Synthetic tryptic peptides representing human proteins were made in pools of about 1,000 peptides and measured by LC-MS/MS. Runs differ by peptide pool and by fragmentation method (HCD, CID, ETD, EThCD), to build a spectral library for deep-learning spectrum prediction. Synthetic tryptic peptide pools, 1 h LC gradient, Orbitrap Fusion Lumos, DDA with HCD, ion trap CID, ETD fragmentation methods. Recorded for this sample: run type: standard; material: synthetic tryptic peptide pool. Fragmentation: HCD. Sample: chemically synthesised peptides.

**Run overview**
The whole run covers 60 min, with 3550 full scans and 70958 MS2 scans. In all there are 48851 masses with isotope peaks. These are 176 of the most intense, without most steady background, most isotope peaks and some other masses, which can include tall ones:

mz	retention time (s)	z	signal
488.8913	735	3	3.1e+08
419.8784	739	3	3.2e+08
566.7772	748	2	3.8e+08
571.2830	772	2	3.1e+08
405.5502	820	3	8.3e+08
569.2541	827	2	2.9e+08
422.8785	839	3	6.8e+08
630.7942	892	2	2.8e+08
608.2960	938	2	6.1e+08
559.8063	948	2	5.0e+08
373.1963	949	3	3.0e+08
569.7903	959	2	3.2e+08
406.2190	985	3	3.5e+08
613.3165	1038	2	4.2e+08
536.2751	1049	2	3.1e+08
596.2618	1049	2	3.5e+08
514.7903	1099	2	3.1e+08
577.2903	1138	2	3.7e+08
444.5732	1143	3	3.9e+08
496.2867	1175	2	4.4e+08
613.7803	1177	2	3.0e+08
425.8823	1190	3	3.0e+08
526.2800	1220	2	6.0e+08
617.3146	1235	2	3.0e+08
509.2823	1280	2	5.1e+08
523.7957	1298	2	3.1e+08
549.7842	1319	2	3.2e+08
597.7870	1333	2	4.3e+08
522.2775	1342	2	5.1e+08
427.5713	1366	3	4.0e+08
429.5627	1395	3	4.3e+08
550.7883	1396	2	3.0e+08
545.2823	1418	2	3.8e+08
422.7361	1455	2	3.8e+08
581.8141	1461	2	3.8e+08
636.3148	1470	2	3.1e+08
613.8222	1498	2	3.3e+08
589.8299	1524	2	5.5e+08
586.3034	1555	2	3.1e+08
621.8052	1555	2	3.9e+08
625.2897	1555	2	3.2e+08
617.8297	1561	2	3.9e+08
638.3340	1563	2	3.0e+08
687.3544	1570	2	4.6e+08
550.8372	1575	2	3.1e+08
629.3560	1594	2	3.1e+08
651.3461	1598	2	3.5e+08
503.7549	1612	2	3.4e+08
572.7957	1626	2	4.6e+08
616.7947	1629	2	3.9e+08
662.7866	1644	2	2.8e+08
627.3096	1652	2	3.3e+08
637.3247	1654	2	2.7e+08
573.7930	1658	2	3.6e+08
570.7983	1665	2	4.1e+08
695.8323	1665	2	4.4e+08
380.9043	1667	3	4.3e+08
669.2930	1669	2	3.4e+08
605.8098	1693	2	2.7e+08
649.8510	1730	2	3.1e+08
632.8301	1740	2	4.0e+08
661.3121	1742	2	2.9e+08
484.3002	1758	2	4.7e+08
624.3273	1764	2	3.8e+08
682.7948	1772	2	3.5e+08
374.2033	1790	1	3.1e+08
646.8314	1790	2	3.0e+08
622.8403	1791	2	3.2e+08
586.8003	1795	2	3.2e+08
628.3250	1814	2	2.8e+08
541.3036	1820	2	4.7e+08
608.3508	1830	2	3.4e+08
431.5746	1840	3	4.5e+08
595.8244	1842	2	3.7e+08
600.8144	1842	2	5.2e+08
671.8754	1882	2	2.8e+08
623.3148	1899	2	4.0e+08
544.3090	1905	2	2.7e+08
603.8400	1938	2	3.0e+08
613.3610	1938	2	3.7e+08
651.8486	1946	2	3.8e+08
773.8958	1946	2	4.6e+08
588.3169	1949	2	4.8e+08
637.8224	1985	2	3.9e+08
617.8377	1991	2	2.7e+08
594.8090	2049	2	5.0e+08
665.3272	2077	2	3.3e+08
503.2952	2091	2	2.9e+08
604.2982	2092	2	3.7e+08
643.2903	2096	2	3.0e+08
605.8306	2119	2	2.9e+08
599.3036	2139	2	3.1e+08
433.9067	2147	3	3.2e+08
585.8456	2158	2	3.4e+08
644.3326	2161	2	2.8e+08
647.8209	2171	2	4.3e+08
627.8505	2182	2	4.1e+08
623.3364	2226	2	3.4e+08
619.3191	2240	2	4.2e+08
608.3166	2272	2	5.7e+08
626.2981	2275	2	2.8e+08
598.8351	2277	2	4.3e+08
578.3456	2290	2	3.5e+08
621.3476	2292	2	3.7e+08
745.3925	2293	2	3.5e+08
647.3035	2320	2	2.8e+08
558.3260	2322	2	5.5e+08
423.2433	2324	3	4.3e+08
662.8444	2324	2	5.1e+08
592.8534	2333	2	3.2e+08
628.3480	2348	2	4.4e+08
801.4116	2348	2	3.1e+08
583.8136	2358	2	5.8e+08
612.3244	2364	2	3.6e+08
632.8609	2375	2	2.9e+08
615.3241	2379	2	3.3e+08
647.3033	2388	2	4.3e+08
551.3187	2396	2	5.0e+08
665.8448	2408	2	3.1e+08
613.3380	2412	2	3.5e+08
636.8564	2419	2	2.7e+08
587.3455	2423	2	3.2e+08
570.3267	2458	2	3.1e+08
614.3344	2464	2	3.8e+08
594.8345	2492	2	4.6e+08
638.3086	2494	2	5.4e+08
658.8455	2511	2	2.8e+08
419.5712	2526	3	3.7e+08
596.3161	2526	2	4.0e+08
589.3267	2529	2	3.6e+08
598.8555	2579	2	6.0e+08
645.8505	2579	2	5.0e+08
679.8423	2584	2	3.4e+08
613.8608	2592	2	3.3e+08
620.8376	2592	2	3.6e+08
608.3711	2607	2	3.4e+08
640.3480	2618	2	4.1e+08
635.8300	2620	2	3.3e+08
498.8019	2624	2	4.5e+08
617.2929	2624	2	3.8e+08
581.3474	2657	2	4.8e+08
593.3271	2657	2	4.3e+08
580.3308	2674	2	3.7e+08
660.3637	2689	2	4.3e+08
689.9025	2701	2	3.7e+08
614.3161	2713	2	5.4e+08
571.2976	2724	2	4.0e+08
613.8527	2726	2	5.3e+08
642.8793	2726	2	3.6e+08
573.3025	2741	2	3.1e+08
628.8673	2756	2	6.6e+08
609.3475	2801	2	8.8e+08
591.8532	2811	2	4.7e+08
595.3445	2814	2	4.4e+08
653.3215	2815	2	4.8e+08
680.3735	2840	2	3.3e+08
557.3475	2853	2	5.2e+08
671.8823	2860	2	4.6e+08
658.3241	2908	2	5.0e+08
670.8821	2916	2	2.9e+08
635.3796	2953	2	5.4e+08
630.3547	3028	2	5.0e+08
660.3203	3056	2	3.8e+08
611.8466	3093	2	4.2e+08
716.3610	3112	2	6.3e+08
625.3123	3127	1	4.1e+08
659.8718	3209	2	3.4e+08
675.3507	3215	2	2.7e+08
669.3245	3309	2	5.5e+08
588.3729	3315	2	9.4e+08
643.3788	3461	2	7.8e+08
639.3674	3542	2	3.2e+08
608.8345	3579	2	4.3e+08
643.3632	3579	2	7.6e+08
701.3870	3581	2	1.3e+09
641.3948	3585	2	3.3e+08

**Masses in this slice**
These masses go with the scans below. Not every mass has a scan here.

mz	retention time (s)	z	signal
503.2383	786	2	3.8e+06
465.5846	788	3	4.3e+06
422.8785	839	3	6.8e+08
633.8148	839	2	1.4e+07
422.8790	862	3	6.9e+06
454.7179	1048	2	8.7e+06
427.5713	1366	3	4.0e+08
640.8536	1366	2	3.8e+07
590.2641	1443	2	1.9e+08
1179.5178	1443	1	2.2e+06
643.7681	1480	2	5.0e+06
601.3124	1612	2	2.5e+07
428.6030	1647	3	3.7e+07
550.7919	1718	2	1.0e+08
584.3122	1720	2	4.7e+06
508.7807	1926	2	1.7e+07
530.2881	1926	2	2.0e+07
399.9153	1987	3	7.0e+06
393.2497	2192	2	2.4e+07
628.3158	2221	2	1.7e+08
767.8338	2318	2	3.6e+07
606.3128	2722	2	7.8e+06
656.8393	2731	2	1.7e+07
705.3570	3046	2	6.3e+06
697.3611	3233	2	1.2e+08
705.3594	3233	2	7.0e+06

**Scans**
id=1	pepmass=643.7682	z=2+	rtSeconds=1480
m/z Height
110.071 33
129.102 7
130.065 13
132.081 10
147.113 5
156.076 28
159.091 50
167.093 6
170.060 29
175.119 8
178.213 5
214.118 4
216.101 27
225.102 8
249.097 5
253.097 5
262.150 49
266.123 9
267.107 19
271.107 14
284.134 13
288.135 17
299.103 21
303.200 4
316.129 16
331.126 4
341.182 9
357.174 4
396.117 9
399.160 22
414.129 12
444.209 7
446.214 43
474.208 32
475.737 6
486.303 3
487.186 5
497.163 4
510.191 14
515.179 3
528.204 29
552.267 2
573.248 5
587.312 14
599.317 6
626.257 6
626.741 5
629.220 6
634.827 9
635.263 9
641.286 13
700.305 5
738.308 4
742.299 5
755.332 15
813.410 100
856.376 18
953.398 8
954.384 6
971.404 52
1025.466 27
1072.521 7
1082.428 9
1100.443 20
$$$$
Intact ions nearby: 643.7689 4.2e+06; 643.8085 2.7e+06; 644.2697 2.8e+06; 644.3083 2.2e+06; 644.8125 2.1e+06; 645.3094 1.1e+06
Explained peaks: y1 +H 156.076; y2 +Q 284.134; y3 +D 399.160; y4 +E 528.204; y5 +I 641.286; y6 +N 755.332; y7 +T 856.376; y8 +D 971.404; y9 +E 1100.443; b2 +WE 316.129; y2-H2O 266.123; y2-NH3 267.107; y4-H2O 510.191; y6-NH3 738.308; y8-H2O 953.398; y8-NH3 954.384; y9-H2O 1082.428; b5-NH3 629.220; b6-NH3 742.299; a2 288.135; TN internal 216.101; DTN internal 331.126; NIE internal 357.174; DTNI internal 444.209; immonium H 110.071; immonium W 159.091
Leading candidate: WEDTNIEDQH
Conf.: 0.99
Other candidates: n/a

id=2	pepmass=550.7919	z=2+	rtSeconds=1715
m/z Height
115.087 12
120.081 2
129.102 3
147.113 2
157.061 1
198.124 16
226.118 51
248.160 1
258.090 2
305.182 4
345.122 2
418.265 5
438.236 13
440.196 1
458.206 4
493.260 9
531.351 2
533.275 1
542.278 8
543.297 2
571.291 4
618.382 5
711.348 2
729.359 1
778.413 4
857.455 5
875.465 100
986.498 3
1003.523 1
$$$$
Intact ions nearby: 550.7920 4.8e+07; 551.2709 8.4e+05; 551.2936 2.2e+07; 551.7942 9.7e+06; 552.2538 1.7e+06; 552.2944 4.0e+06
Explained peaks: y1 +K 147.113; y2 +T 248.160; y3 +G 305.182; y4 +L 418.265; y5 +L 531.351; y6 +S 618.382; y7 +C(+57.02) 778.413; y8 +P 875.465; y8 2+ 438.236; y9 +Q 1003.523; b2 +PQ 226.118; y1-H2O 129.102; y8-H2O 857.455; y9-NH3 986.498; y9-H2O 2+ 493.260; a2 198.124; precursor-NH3 2+ 542.278; PC(+57.02) internal 258.090; PC(+57.02)S internal 345.122; PC(+57.02)SL internal 458.206; PC(+57.02)SLL internal 571.291
Leading candidate: PQPC(+57.02)SLLGTK
Conf.: 0.99
Other candidates: n/a

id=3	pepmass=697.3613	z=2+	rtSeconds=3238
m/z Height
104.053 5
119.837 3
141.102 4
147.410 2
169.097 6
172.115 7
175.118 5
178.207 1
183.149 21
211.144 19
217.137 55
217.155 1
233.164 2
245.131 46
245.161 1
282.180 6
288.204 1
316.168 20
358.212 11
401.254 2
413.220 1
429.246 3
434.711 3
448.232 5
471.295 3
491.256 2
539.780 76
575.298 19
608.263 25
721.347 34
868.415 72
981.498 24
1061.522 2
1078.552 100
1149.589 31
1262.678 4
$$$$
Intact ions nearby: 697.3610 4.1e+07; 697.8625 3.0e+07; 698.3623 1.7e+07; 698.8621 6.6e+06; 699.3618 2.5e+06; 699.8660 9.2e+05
Explained peaks: y1 +R 175.118; y2 +L 288.204; y3 +C(+57.02) 448.232; y4 +C(+57.02) 608.263; y5 +L 721.347; y6 +F 868.415; y6 2+ 434.711; y7 +L 981.498; y7 2+ 491.256; y8 +P 1078.552; y8 2+ 539.780; y9 +A 1149.589; y9 2+ 575.298; y10 +L 1262.678; b2 +ML 245.131; b3 +A 316.168; b4 +P 413.220; y8-NH3 1061.522; a2 217.137; AP-CO internal 141.102; AP internal 169.097; PL-CO internal 183.149; PL internal 211.144; LAP internal 282.180; PLF internal 358.212; APLF internal 429.246; PLFL internal 471.295; immonium M 104.053
Leading candidate: MLAPLFLC(+57.02)C(+57.02)LR
Conf.: 0.99
Other candidates: n/a

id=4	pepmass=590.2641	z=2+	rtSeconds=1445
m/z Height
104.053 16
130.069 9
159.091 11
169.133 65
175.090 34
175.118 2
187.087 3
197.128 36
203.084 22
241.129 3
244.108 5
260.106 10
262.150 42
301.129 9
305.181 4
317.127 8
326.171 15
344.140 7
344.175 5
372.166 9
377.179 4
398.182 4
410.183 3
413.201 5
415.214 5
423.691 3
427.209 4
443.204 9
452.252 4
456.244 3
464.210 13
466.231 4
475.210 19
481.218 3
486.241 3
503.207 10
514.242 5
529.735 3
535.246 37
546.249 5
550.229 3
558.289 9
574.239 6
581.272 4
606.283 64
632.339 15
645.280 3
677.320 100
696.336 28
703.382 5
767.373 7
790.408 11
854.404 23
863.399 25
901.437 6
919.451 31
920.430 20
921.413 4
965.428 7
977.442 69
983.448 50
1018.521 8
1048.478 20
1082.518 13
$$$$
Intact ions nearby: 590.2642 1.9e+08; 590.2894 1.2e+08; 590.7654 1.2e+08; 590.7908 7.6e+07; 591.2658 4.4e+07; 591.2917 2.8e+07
Explained peaks: y1 +R 175.118; y2 +S 262.150; y3 +D 377.179; y4 +S 464.210; y5 +A 535.246; y6 +A 606.283; y7 +A 677.320; y8 +W 863.399; y10 +GG 977.442; y11 +A 1048.478; b2 +MA 203.084; b3 +G 260.106; b4 +G 317.127; b5 +W 503.207; b6 +A 574.239; b7 +A 645.280; y8-NH3 2+ 423.691; a2 175.090; a5 475.210; a6 546.249; GW internal 244.108; GGW internal 301.129; AGGW internal 372.166; immonium M 104.053; immonium W 159.091
Leading candidate: MAGGWAAASDSR
Conf.: 0.99
Other candidates: n/a

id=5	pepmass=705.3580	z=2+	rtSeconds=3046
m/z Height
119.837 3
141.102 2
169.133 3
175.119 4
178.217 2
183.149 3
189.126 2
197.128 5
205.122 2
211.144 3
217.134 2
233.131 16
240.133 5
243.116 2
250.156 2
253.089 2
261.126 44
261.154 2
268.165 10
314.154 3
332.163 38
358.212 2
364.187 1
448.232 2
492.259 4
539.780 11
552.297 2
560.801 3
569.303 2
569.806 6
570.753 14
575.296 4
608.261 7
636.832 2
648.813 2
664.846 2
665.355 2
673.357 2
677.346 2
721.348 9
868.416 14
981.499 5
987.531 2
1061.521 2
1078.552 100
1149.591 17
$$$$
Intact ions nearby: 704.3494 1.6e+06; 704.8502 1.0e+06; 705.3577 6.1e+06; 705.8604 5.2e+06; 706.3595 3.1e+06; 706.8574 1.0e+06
Against scan 3, this peptide measures about 15.99 Da heavier. The peaks in common include that scan's y4, y5, y6, y7, y8, y8 2+, y9 and y9 2+. Shifted by that mass: scan 3's b2 to 261.126, b3 to 332.163.
Explained peaks: y1 +R 175.119; y3 +C(+57.02)L 448.232; y4 +C(+57.02) 608.261; y5 +L 721.348; y6 +F 868.416; y7 +L 981.499; y8 +P 1078.552; y8 2+ 539.780; y9 +A 1149.591; y9 2+ 575.296; b2 +M(+15.99)L 261.126; b3 +A 332.163; y8-NH3 1061.521; b2-CH4SO 197.128; b2-H2O 243.116; b3-CH4SO 268.165; b3-H2O 314.154; a2 233.131; precursor-CH4SO 2+ 673.357; PL-CO internal 183.149; PL internal 211.144; PLF internal 358.212
Leading candidate: M(+15.99)LAPLFLC(+57.02)C(+57.02)LR
Conf.: 0.99
Other candidates: n/a

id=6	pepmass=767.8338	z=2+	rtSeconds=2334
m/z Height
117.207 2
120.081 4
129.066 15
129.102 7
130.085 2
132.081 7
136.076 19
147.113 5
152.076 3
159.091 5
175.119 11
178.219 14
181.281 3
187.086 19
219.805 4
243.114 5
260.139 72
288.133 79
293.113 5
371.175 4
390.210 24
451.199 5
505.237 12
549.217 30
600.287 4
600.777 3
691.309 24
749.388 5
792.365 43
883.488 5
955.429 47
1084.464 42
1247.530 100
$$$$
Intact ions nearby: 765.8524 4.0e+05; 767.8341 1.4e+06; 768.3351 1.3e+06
Explained peaks: y1 +R 175.119; y3 +SQ 390.210; y4 +D 505.237; y5 +W 691.309; y6 +T 792.365; y7 +Y 955.429; y8 +E 1084.464; y9 +Y 1247.530; b2 +TW 288.133; b3 +Y 451.199; a2 260.139; YE internal 293.113; immonium Y 136.076; immonium W 159.091
Leading candidate: TWYEYTWDSQR
Conf.: 0.99
Other candidates: n/a

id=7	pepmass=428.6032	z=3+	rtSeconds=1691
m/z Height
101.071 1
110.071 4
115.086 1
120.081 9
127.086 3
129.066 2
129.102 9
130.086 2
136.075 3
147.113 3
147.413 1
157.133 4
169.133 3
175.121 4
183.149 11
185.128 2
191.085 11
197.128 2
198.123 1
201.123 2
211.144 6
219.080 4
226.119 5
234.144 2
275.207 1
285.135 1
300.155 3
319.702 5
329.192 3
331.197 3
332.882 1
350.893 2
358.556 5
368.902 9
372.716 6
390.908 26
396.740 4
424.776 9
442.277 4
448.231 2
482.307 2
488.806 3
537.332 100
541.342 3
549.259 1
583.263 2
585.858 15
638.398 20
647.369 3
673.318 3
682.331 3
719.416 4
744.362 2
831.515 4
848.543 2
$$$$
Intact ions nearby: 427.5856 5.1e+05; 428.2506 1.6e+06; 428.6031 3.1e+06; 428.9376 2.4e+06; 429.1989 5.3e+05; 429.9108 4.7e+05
Explained peaks: y1 +R 175.121; y4 +PLP 482.307; y7 +PIR 848.543; y7 2+ 424.776; y8 2+ +Q 488.806; y9 2+ +P 537.332; y9 3+ 358.556; y10 2+ +P 585.858; y10 3+ 390.908; b2 +LP 211.144; y7-NH3 831.515; a2 183.149; PQ-CO internal 198.123; PQ internal 226.119; immonium Q 101.071
Leading candidate: LPPQPIRPLPR
Conf.: 0.95
Other candidates: n/a

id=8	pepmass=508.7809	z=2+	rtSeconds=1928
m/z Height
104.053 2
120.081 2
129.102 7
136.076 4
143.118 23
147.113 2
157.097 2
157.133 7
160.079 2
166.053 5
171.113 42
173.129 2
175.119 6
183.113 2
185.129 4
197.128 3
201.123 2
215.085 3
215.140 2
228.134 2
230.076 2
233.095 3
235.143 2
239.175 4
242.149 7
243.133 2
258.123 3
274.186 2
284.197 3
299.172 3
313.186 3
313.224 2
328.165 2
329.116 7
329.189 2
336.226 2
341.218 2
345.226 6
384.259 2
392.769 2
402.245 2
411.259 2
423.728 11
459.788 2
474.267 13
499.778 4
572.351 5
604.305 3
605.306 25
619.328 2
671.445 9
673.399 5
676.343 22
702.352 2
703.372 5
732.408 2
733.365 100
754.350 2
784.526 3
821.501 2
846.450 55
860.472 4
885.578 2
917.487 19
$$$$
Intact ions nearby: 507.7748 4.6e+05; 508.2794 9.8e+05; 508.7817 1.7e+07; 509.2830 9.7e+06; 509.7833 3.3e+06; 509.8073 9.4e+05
Explained peaks: y1 +R 175.119; y2 +V 274.186; y3 +A 345.226; y4 +E 474.267; y5 +M 605.306; y6 +A 676.343; y7 +G 733.365; y8 +L 846.450; y8 2+ 423.728; y9 +A 917.487; b2 +VA 171.113; b3 +L 284.197; b4 +G 341.218; a2 143.118; a4 313.224; precursor-H2O 2+ 499.778; AL-CO internal 157.133; AL internal 185.129; ALG internal 242.149; ALGA internal 313.186; immonium M 104.053
Leading candidate: VALGAMEAVR
Conf.: 0.99
Other candidates: n/a

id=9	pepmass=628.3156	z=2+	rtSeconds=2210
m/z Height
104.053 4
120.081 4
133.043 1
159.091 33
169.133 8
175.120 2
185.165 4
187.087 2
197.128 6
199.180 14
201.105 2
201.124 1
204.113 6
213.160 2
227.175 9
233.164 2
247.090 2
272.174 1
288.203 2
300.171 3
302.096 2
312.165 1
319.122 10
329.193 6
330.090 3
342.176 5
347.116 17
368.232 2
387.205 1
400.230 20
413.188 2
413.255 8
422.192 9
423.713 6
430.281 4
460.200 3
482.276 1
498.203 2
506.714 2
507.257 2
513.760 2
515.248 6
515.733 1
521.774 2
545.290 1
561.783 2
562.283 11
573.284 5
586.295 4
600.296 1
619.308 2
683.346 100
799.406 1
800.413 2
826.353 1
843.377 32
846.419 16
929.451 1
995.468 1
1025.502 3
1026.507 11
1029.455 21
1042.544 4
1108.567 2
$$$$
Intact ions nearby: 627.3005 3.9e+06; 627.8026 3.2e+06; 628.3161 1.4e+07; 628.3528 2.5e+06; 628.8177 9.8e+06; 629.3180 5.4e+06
Explained peaks: y1 +R 175.120; y3 +PG 329.193; y4 +A 400.230; y6 +AD 586.295; y7 +P 683.346; y7 2+ 342.176; y8 +C(+57.02) 843.377; y8 2+ 422.192; y9 +W 1029.455; b2 +LL 227.175; b3 +W 413.255; b4 +C(+57.02) 573.284; y3-NH3 312.165; y8-NH3 826.353; y8-H2O 2+ 413.188; y9-NH3 2+ 506.714; a2 199.180; a4 545.290; precursor-H2O 2+ 619.308; LW-CO internal 272.174; LW internal 300.171; WC(+57.02)-CO internal 319.122; WC(+57.02) internal 347.116; LWC(+57.02) internal 460.200; immonium C(cam) 133.043; immonium W 159.091
Leading candidate: LLWC(+57.02)PADAPGR
Conf.: 0.99
Other candidates: n/a

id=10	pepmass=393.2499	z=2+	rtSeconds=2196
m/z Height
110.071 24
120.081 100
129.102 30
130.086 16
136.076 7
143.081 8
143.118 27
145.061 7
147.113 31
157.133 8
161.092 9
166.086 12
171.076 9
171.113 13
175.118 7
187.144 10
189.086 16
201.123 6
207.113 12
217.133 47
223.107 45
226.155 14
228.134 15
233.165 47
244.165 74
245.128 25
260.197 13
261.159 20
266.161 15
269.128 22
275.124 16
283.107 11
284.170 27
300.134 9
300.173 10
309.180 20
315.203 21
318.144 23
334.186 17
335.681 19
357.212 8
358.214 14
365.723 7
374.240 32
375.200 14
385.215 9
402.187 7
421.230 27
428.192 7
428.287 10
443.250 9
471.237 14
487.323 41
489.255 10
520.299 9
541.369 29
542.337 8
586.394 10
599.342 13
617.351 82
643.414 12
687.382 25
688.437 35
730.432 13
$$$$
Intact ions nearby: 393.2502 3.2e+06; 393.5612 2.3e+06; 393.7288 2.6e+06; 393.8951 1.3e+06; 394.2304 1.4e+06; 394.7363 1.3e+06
Explained peaks: y1 +K 147.113; y2 +P 244.165; y3 +A 315.203; y4 +L 428.287; y5 +L 541.369; y6 +F 688.437; b2 +PF 245.128; b3 +L 358.214; b5 +LA 542.337; y1-H2O 129.102; y1-NH3 130.086; y2-H2O 226.155; a2 217.133; FLL internal 374.240; immonium F 120.081
Leading candidate: PFLLAPK
Conf.: 0.99
Other candidates: n/a

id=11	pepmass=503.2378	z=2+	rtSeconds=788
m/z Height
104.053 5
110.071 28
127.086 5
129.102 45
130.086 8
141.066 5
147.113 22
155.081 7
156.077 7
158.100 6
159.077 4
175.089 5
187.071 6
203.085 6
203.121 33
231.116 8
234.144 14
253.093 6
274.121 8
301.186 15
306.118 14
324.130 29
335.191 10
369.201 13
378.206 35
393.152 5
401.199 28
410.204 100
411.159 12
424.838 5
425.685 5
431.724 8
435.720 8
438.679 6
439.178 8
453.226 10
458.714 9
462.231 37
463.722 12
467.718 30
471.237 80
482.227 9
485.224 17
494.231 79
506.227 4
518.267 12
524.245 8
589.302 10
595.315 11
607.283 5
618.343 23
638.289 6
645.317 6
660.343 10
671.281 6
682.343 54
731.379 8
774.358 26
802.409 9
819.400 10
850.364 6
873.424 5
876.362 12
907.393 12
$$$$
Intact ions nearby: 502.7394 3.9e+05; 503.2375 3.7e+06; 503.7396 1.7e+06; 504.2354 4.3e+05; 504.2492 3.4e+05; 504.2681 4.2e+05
Explained peaks: y1 +K 147.113; y2 +S 234.144; y3 +T 335.191; y4 +M(+15.99) 482.227; y5 +L 595.315; y6 +S 682.343; y7 +H 819.400; y7 2+ 410.204; y8 2+ +D 467.718; b2 +AD 187.071; b3 +H 324.130; b4 +S 411.159; b5 +L 524.245; b6 +M(+15.99) 671.281; y1-H2O 129.102; y1-NH3 130.086; y6-CH4SO 618.343; y7-CH4SO 2+ 378.206; y7-H2O 2+ 401.199; y8-CH4SO 2+ 435.720; y8-H2O 2+ 458.714; b3-H2O 306.118; b4-H2O 393.152; b6-CH4SO 607.283; a2 159.077; precursor-CH4SO 2+ 471.237; precursor-H2O 2+ 494.231; DH internal 253.093; HSLM(+15.99) internal 485.224; immonium M 104.053; immonium H 110.071
Leading candidate: ADHSLM(+15.99)TSK
Conf.: 0.99
Other candidates: n/a

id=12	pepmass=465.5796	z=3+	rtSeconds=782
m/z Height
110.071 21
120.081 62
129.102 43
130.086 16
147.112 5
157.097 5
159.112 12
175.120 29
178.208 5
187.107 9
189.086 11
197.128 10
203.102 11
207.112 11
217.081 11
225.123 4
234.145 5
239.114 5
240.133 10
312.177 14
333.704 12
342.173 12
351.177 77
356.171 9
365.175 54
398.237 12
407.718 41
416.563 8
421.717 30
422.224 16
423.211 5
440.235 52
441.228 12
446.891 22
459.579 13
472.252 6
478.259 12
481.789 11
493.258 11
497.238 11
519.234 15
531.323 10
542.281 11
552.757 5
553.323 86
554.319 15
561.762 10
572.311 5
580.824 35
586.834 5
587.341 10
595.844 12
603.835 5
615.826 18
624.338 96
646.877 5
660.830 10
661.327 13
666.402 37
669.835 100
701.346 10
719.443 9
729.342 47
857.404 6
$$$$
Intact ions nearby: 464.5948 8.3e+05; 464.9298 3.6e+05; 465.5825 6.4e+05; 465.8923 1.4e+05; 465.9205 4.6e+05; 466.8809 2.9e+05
Explained peaks: y1 +R 175.120; y2 +H 312.177; y3 +Q 440.235; y4 +L 553.323; y5 +L 666.402; y5 2+ 333.704; y6 2+ +E 398.237; b6 729.342; y3-H2O 422.224; y3-NH3 423.211; y10-H2O 2+ 624.338; a2 217.081; precursor-H2O 3+ 459.579; immonium H 110.071; y4 iso1 554.319
Leading candidate: EDILEELLQHR
Conf.: 0.98
Other candidates: n/a

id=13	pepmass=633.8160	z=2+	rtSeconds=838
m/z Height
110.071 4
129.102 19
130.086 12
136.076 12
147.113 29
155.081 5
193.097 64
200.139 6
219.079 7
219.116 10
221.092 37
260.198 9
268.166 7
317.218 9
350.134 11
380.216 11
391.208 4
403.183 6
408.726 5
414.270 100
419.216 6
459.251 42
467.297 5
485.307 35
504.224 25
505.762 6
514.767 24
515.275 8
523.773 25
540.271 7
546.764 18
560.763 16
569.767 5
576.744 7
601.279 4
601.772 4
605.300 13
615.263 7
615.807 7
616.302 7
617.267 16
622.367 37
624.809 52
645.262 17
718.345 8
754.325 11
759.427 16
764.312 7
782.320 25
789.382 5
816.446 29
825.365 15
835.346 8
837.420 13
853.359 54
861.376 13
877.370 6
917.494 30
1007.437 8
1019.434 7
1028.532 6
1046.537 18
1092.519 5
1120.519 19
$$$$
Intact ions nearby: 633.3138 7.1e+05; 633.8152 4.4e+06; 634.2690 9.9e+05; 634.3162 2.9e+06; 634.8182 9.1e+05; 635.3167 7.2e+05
Explained peaks: y1 +K 147.113; y2 +L 260.198; y3 +G 317.218; y4 +P 414.270; y5 +A 485.307; y6 +H 622.367; y7 +H 759.427; y7 2+ 380.216; y8 +G 816.446; y8 2+ 408.726; y9 +T 917.494; y9 2+ 459.251; y10 +E 1046.537; y10 2+ 523.773; y11 2+ +Y 605.300; b2 +GY 221.092; b3 +E 350.134; b6 +TGH 645.262; b7 +H 782.320; b8 +A 853.359; b10 +PG 1007.437; b10 2+ 504.224; b11 +L 1120.519; b11 2+ 560.763; y1-H2O 129.102; y1-NH3 130.086; y10-H2O 1028.532; y10-H2O 2+ 514.767; b7-H2O 764.312; b8-H2O 835.346; a2 193.097; a6 617.267; a7 754.325; a8 825.365; a11 1092.519; precursor-H2O 2+ 624.809; PG internal 155.081; PGL internal 268.166; GHHA internal 403.183; immonium H 110.071; immonium Y 136.076; y10-H2O 2+ iso1 515.275
Leading candidate: GYETGHHAPGLK
Conf.: 0.99
Other candidates: n/a

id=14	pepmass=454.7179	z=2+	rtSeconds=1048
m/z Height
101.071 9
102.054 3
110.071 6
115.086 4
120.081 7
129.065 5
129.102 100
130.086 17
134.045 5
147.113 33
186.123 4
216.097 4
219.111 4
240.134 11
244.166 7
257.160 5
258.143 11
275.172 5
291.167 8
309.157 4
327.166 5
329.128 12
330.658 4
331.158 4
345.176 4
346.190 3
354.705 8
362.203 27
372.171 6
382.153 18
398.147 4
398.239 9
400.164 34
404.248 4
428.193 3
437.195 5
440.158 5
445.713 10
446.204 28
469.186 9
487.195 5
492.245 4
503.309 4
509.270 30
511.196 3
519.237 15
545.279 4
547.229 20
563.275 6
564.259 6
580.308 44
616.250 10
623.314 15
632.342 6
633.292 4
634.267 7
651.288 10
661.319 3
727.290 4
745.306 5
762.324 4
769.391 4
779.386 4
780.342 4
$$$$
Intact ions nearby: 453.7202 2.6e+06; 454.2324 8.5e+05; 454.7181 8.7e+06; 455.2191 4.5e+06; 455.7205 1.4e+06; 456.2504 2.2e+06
Explained peaks: y1 +K 147.113; y2 +Q 275.172; y3 +S 362.203; y4 +F 509.270; y5 +A 580.308; y6 2+ +K 354.705; b3 +C(+39.99)GK 329.128; b4 +A 400.164; b5 +F 547.229; b6 +S 634.267; b7 +Q 762.324; y1-H2O 129.102; y1-NH3 130.086; y2-H2O 257.160; y2-NH3 258.143; y3-NH3 345.176; y4-NH3 492.245; y5-NH3 563.275; y6-NH3 2+ 346.190; b4-H2O 382.153; b6-H2O 616.250; b7-NH3 745.306; a4 372.171; a5 519.237; precursor-H2O 2+ 445.713; precursor-NH3 2+ 446.204; GK internal 186.123; SQ internal 216.097; AF internal 219.111; immonium Q 101.071; immonium F 120.081
Leading candidate: C(+39.99)GKAFSQK
Conf.: 0.70
Other candidates: something unlisted, probability 0.30

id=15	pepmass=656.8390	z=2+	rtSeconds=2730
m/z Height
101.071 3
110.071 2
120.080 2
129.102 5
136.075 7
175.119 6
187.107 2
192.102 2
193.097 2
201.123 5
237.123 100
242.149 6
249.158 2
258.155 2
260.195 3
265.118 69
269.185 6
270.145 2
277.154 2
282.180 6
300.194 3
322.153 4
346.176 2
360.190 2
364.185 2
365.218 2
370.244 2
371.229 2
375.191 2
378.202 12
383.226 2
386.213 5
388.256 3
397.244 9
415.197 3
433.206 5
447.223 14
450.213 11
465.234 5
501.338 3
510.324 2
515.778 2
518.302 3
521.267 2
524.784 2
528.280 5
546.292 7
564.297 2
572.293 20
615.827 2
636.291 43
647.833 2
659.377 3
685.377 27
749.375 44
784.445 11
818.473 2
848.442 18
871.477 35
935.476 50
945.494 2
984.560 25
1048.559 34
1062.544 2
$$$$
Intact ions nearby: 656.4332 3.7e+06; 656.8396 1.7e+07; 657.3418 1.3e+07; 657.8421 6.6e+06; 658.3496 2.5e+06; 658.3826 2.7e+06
Explained peaks: y1 +R 175.119; y2 +M(+15.99) 322.153; y3 +Q 450.213; y4 +W 636.291; y5 +L 749.375; y5 2+ 375.191; y6 +V 848.442; y7 +S 935.476; y8 +L 1048.559; y8 2+ 524.784; b2 +TY 265.118; b3 +L 378.202; b4 +S 465.234; b5 +V 564.297; y2-CH4SO 258.155; y3-CH4SO 386.213; y4-CH4SO 572.293; y5-CH4SO 685.377; y6-CH4SO 784.445; y7-CH4SO 871.477; y8-CH4SO 984.560; y8-H2O 2+ 515.778; b3-H2O 360.190; b4-H2O 447.223; b5-H2O 546.292; b6-H2O 659.377; a2 237.123; precursor-H2O 2+ 647.833; SV internal 187.107; LS internal 201.123; YL-CO internal 249.158; YL internal 277.154; LSV-H2O internal 282.180; LSV internal 300.194; YLS-H2O internal 346.176; YLS internal 364.185; immonium Q 101.071; immonium Y 136.075
Leading candidate: TYLSVLWQM(+15.99)R
Conf.: 0.99
Other candidates: n/a

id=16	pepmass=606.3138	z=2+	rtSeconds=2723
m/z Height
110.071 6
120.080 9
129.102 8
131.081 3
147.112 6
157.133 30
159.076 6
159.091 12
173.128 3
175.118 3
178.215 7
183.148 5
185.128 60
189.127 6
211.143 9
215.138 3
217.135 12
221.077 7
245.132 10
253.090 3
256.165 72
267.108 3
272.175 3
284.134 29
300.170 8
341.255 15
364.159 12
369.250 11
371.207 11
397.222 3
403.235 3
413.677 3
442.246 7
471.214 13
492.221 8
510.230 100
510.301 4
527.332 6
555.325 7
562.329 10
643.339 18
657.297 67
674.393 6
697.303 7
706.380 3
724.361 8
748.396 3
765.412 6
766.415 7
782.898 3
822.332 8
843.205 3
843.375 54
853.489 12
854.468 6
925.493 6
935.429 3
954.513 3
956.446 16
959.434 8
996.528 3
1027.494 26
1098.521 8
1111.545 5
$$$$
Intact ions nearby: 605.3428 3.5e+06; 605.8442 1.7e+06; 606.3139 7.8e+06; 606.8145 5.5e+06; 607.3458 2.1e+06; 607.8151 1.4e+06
Explained peaks: y2 +HQ 284.134; y4 +PE 510.230; y5 +F 657.297; y6 +W 843.375; y8 +AL 1027.494; y9 +A 1098.521; b2 +LA 185.128; b3 +A 256.165; b4 +L 369.250; b5 +W 555.325; y2-NH3 267.108; y4-H2O 492.221; y6-NH3 2+ 413.677; a2 157.133; a4 341.255; a5 527.332; FP-CO internal 217.135; FP internal 245.132; LW-CO internal 272.175; LW internal 300.170; PEH internal 364.159; ALW internal 371.207; AALW internal 442.246; immonium H 110.071; immonium F 120.080; immonium W 159.091
Leading candidate: LAALWFPEHQ
Conf.: 0.99
Other candidates: n/a

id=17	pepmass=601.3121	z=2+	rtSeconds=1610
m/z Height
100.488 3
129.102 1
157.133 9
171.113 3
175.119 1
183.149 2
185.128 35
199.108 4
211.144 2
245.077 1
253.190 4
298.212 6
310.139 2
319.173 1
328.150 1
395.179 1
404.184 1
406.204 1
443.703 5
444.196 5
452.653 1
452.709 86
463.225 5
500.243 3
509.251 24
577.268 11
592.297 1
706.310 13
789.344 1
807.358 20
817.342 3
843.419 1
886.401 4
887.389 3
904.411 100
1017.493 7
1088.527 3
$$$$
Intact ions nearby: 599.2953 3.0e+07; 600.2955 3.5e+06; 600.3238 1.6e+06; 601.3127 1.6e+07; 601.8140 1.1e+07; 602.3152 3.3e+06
Explained peaks: y1 +R 175.119; y3 +GS 319.173; y4 +S 406.204; y5 +G 463.225; y6 +N 577.268; y7 +E 706.310; y8 +T 807.358; y8 2+ 404.184; y9 +P 904.411; y9 2+ 452.709; y10 +L 1017.493; y10 2+ 509.251; y11 +A 1088.527; b2 +LA 185.128; b3 +L 298.212; y8-H2O 789.344; y8-H2O 2+ 395.179; y9-H2O 886.401; y9-NH3 887.389; y9-H2O 2+ 443.703; y9-NH3 2+ 444.196; y10-H2O 2+ 500.243; a2 157.133; PT-CO internal 171.113; LP-CO internal 183.149; PT internal 199.108; LP internal 211.144; PTE-H2O internal 310.139; PTE internal 328.150
Leading candidate: LALPTENGSGSR
Conf.: 0.99
Other candidates: n/a

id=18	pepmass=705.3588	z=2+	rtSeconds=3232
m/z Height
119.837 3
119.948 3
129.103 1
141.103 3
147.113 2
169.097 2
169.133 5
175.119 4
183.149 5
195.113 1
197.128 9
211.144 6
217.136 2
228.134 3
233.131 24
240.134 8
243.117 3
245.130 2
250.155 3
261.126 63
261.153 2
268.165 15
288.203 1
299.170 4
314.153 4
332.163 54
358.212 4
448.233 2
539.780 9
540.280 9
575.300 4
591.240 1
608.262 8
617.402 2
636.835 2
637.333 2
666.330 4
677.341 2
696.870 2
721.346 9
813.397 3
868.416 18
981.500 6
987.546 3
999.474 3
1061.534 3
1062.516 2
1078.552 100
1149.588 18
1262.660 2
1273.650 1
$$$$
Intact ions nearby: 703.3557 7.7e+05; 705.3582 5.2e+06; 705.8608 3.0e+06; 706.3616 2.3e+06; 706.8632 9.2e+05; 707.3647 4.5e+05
Same precursor as scan 5, but 3 min later. The peaks in common include scan 5's y4, y5, y6, y7, y8, y8 2+, y9 and y9 2+.
Explained peaks: y1 +R 175.119; y2 +L 288.203; y3 +C(+57.02) 448.233; y4 +C(+57.02) 608.262; y5 +L 721.346; y6 +F 868.416; y7 +L 981.500; y8 +P 1078.552; y8 2+ 539.780; y9 +A 1149.588; y9 2+ 575.300; b2 +M(+15.99)L 261.126; b3 +A 332.163; y4-NH3 591.240; y8-NH3 1061.534; b2-CH4SO 197.128; b2-H2O 243.117; b3-CH4SO 268.165; b3-H2O 314.153; a2 233.131; AP-CO internal 141.103; AP internal 169.097; PL-CO internal 183.149; PL internal 211.144; PLF internal 358.212; y8 2+ iso1 540.280
Leading candidate: M(+15.99)LAPLFLC(+57.02)C(+57.02)LR
Conf.: 0.99
Other candidates: n/a

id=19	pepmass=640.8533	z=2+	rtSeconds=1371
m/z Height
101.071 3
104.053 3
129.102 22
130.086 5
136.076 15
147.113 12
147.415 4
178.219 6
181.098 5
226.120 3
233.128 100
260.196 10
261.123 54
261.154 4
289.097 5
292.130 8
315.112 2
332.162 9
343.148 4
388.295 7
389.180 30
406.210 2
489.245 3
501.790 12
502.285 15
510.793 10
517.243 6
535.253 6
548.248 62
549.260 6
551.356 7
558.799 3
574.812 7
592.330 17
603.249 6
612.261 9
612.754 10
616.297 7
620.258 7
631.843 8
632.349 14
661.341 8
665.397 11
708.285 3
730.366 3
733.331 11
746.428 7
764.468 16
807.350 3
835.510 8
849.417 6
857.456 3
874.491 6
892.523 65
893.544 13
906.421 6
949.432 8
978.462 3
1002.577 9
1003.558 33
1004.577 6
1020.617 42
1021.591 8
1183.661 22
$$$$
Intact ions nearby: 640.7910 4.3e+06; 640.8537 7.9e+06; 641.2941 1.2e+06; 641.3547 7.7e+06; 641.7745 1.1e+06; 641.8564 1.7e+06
Explained peaks: y1 +K 147.113; y2 +L 260.196; y3 +K 388.295; y4 +Y 551.356; y5 +N 665.397; y6 +V 764.468; y7 +A 835.510; y8 +G 892.523; y9 2+ +Q 510.793; y10 +Y 1183.661; y10 2+ 592.330; b2 +PY 261.123; b3 +Q 389.180; b5 +GA 517.243; b6 +V 616.297; b7 +N 730.366; y1-H2O 129.102; y1-NH3 130.086; y9-NH3 1003.558; y9-NH3 2+ 502.285; b10-H2O 2+ 558.799; a2 233.128; a5 489.245; precursor-H2O 2+ 631.843; precursor-NH3 2+ 632.349; YQ internal 292.130; NYK internal 406.210; immonium Q 101.071; immonium Y 136.076; y9-NH3 iso1 1004.577
Leading candidate: PYQGAVNYKLK
Conf.: 0.99
Other candidates: n/a

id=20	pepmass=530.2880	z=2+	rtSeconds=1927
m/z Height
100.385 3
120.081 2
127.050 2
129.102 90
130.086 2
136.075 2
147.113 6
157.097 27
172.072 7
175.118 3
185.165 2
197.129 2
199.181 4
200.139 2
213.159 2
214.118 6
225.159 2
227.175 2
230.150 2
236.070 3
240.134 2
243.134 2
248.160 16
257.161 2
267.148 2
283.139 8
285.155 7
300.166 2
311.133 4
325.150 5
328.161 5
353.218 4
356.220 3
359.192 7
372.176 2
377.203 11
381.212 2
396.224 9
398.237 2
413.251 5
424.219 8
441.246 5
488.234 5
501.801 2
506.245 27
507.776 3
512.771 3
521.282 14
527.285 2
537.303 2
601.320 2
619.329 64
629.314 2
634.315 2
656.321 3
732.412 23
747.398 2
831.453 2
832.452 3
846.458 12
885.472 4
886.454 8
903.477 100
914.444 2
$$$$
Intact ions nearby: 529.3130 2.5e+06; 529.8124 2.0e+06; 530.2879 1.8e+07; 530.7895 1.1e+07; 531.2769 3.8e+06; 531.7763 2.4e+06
Explained peaks: y1 +K 147.113; y2 +T 248.160; y3 +E 377.203; y4 +E 506.245; y5 +L 619.329; y6 +I 732.412; y7 +N 846.458; y8 +G 903.477; b2 +GV 157.097; b3 +G 214.118; b4 +N 328.161; b5 +I 441.246; y1-NH3 130.086; y2-H2O 230.150; y3-H2O 359.192; y4-H2O 488.234; y5-H2O 601.320; y8-H2O 885.472; y8-NH3 886.454; b4-NH3 311.133; b5-NH3 424.219; b6-NH3 537.303; a2 129.102; a4 300.166; a5 413.251; precursor-H2O 2+ 521.282; GN internal 172.072; IL-CO internal 199.181; IL internal 227.175; LE internal 243.134; GNI internal 285.155; ILE internal 356.220; LEE internal 372.176; GNIL internal 398.237
Leading candidate: GVGNILEETK
Conf.: 0.99
Other candidates: n/a

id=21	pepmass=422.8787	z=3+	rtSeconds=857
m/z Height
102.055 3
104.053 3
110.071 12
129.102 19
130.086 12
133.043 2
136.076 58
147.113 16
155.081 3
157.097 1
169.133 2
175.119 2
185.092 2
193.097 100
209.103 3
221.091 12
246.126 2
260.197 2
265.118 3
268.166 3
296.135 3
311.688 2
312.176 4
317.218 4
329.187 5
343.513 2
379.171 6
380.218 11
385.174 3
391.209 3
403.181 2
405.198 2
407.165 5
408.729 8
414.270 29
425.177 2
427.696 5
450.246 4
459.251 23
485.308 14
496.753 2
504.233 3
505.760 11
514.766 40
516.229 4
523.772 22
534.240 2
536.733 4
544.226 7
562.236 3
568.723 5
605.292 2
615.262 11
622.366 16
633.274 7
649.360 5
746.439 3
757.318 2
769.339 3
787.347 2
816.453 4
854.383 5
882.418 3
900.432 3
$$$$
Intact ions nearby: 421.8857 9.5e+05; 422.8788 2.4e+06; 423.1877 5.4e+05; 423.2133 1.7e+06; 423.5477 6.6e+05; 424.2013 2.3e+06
The same neutral mass as scan 13, in a different charge state and at about the same time. Shared peaks include that scan's y4, y5, y6, y7 2+, y8, y8 2+, y9 2+ and y10 2+.
Explained peaks: y1 +K 147.113; y2 +L 260.197; y3 +G 317.218; y4 +P 414.270; y5 +A 485.308; y6 +H 622.366; y6 2+ 311.688; y7 2+ +H 380.218; y8 +G 816.453; y8 2+ 408.729; y9 2+ +T 459.251; y10 2+ +E 523.772; b2 +GY 221.091; y1-H2O 129.102; y1-NH3 130.086; y9-H2O 2+ 450.246; y10-H2O 2+ 514.766; a2 193.097; PG internal 155.081; HA internal 209.103; PGL internal 268.166; TGH internal 296.135; GHHA internal 403.181; ETGH internal 425.177; immonium E 102.055; immonium H 110.071; immonium Y 136.076
Leading candidate: GYETGHHAPGLK
Conf.: 0.99
Other candidates: n/a

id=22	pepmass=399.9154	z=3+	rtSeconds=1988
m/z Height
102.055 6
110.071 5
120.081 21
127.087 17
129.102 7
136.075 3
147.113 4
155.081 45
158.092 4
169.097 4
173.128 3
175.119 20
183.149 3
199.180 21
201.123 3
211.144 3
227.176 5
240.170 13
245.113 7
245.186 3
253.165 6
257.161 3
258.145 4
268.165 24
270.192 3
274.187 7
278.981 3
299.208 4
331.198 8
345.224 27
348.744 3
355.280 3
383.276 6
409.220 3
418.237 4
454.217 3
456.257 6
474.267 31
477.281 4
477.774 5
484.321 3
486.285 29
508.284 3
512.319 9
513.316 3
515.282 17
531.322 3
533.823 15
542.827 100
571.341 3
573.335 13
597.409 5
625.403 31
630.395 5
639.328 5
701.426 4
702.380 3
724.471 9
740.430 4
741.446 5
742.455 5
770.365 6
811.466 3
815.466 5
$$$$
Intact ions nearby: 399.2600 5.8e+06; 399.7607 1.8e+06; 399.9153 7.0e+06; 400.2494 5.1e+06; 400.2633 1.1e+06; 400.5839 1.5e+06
Explained peaks: y1 +R 175.119; y2 +V 274.187; y3 +A 345.224; y4 +E 474.267; y5 +V 573.335; y6 +E 702.380; y7 +I 815.466; y8 2+ +R 486.285; y9 2+ +L 542.827; b2 +IL 227.176; b3 +R 383.276; b5 +IE 625.403; b6 +V 724.471; y1-NH3 158.092; y2-NH3 257.161; y4-H2O 456.257; y8-H2O 2+ 477.281; y8-NH3 2+ 477.774; y9-H2O 2+ 533.823; b4-NH3 2+ 240.170; a2 199.180; a3 355.280; a5 597.409; LR internal 270.192; LRIE internal 512.319; immonium E 102.055; LRIE internal iso1 513.316
Leading candidate: ILRIEVEAVR
Conf.: 0.99
Other candidates: n/a

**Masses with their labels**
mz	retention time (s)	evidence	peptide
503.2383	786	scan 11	ADHSLM(+15.99)TSK
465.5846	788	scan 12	EDILEELLQHR
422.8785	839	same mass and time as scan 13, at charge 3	GYETGHHAPGLK
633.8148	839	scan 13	GYETGHHAPGLK
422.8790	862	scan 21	GYETGHHAPGLK
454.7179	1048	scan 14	C(+39.99)GKAFSQK (uncertain)
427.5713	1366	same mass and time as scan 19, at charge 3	PYQGAVNYKLK
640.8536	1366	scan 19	PYQGAVNYKLK
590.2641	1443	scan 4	MAGGWAAASDSR
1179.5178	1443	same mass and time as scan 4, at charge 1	MAGGWAAASDSR
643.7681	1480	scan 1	WEDTNIEDQH
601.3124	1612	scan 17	LALPTENGSGSR
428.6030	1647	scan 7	LPPQPIRPLPR
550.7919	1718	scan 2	PQPC(+57.02)SLLGTK
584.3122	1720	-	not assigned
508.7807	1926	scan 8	VALGAMEAVR
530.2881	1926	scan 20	GVGNILEETK
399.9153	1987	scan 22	ILRIEVEAVR
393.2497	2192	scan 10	PFLLAPK
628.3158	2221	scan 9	LLWC(+57.02)PADAPGR
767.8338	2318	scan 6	TWYEYTWDSQR
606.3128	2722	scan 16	LAALWFPEHQ
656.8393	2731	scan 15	TYLSVLWQM(+15.99)R
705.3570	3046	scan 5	M(+15.99)LAPLFLC(+57.02)C(+57.02)LR
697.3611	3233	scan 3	MLAPLFLC(+57.02)C(+57.02)LR
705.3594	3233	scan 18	M(+15.99)LAPLFLC(+57.02)C(+57.02)LR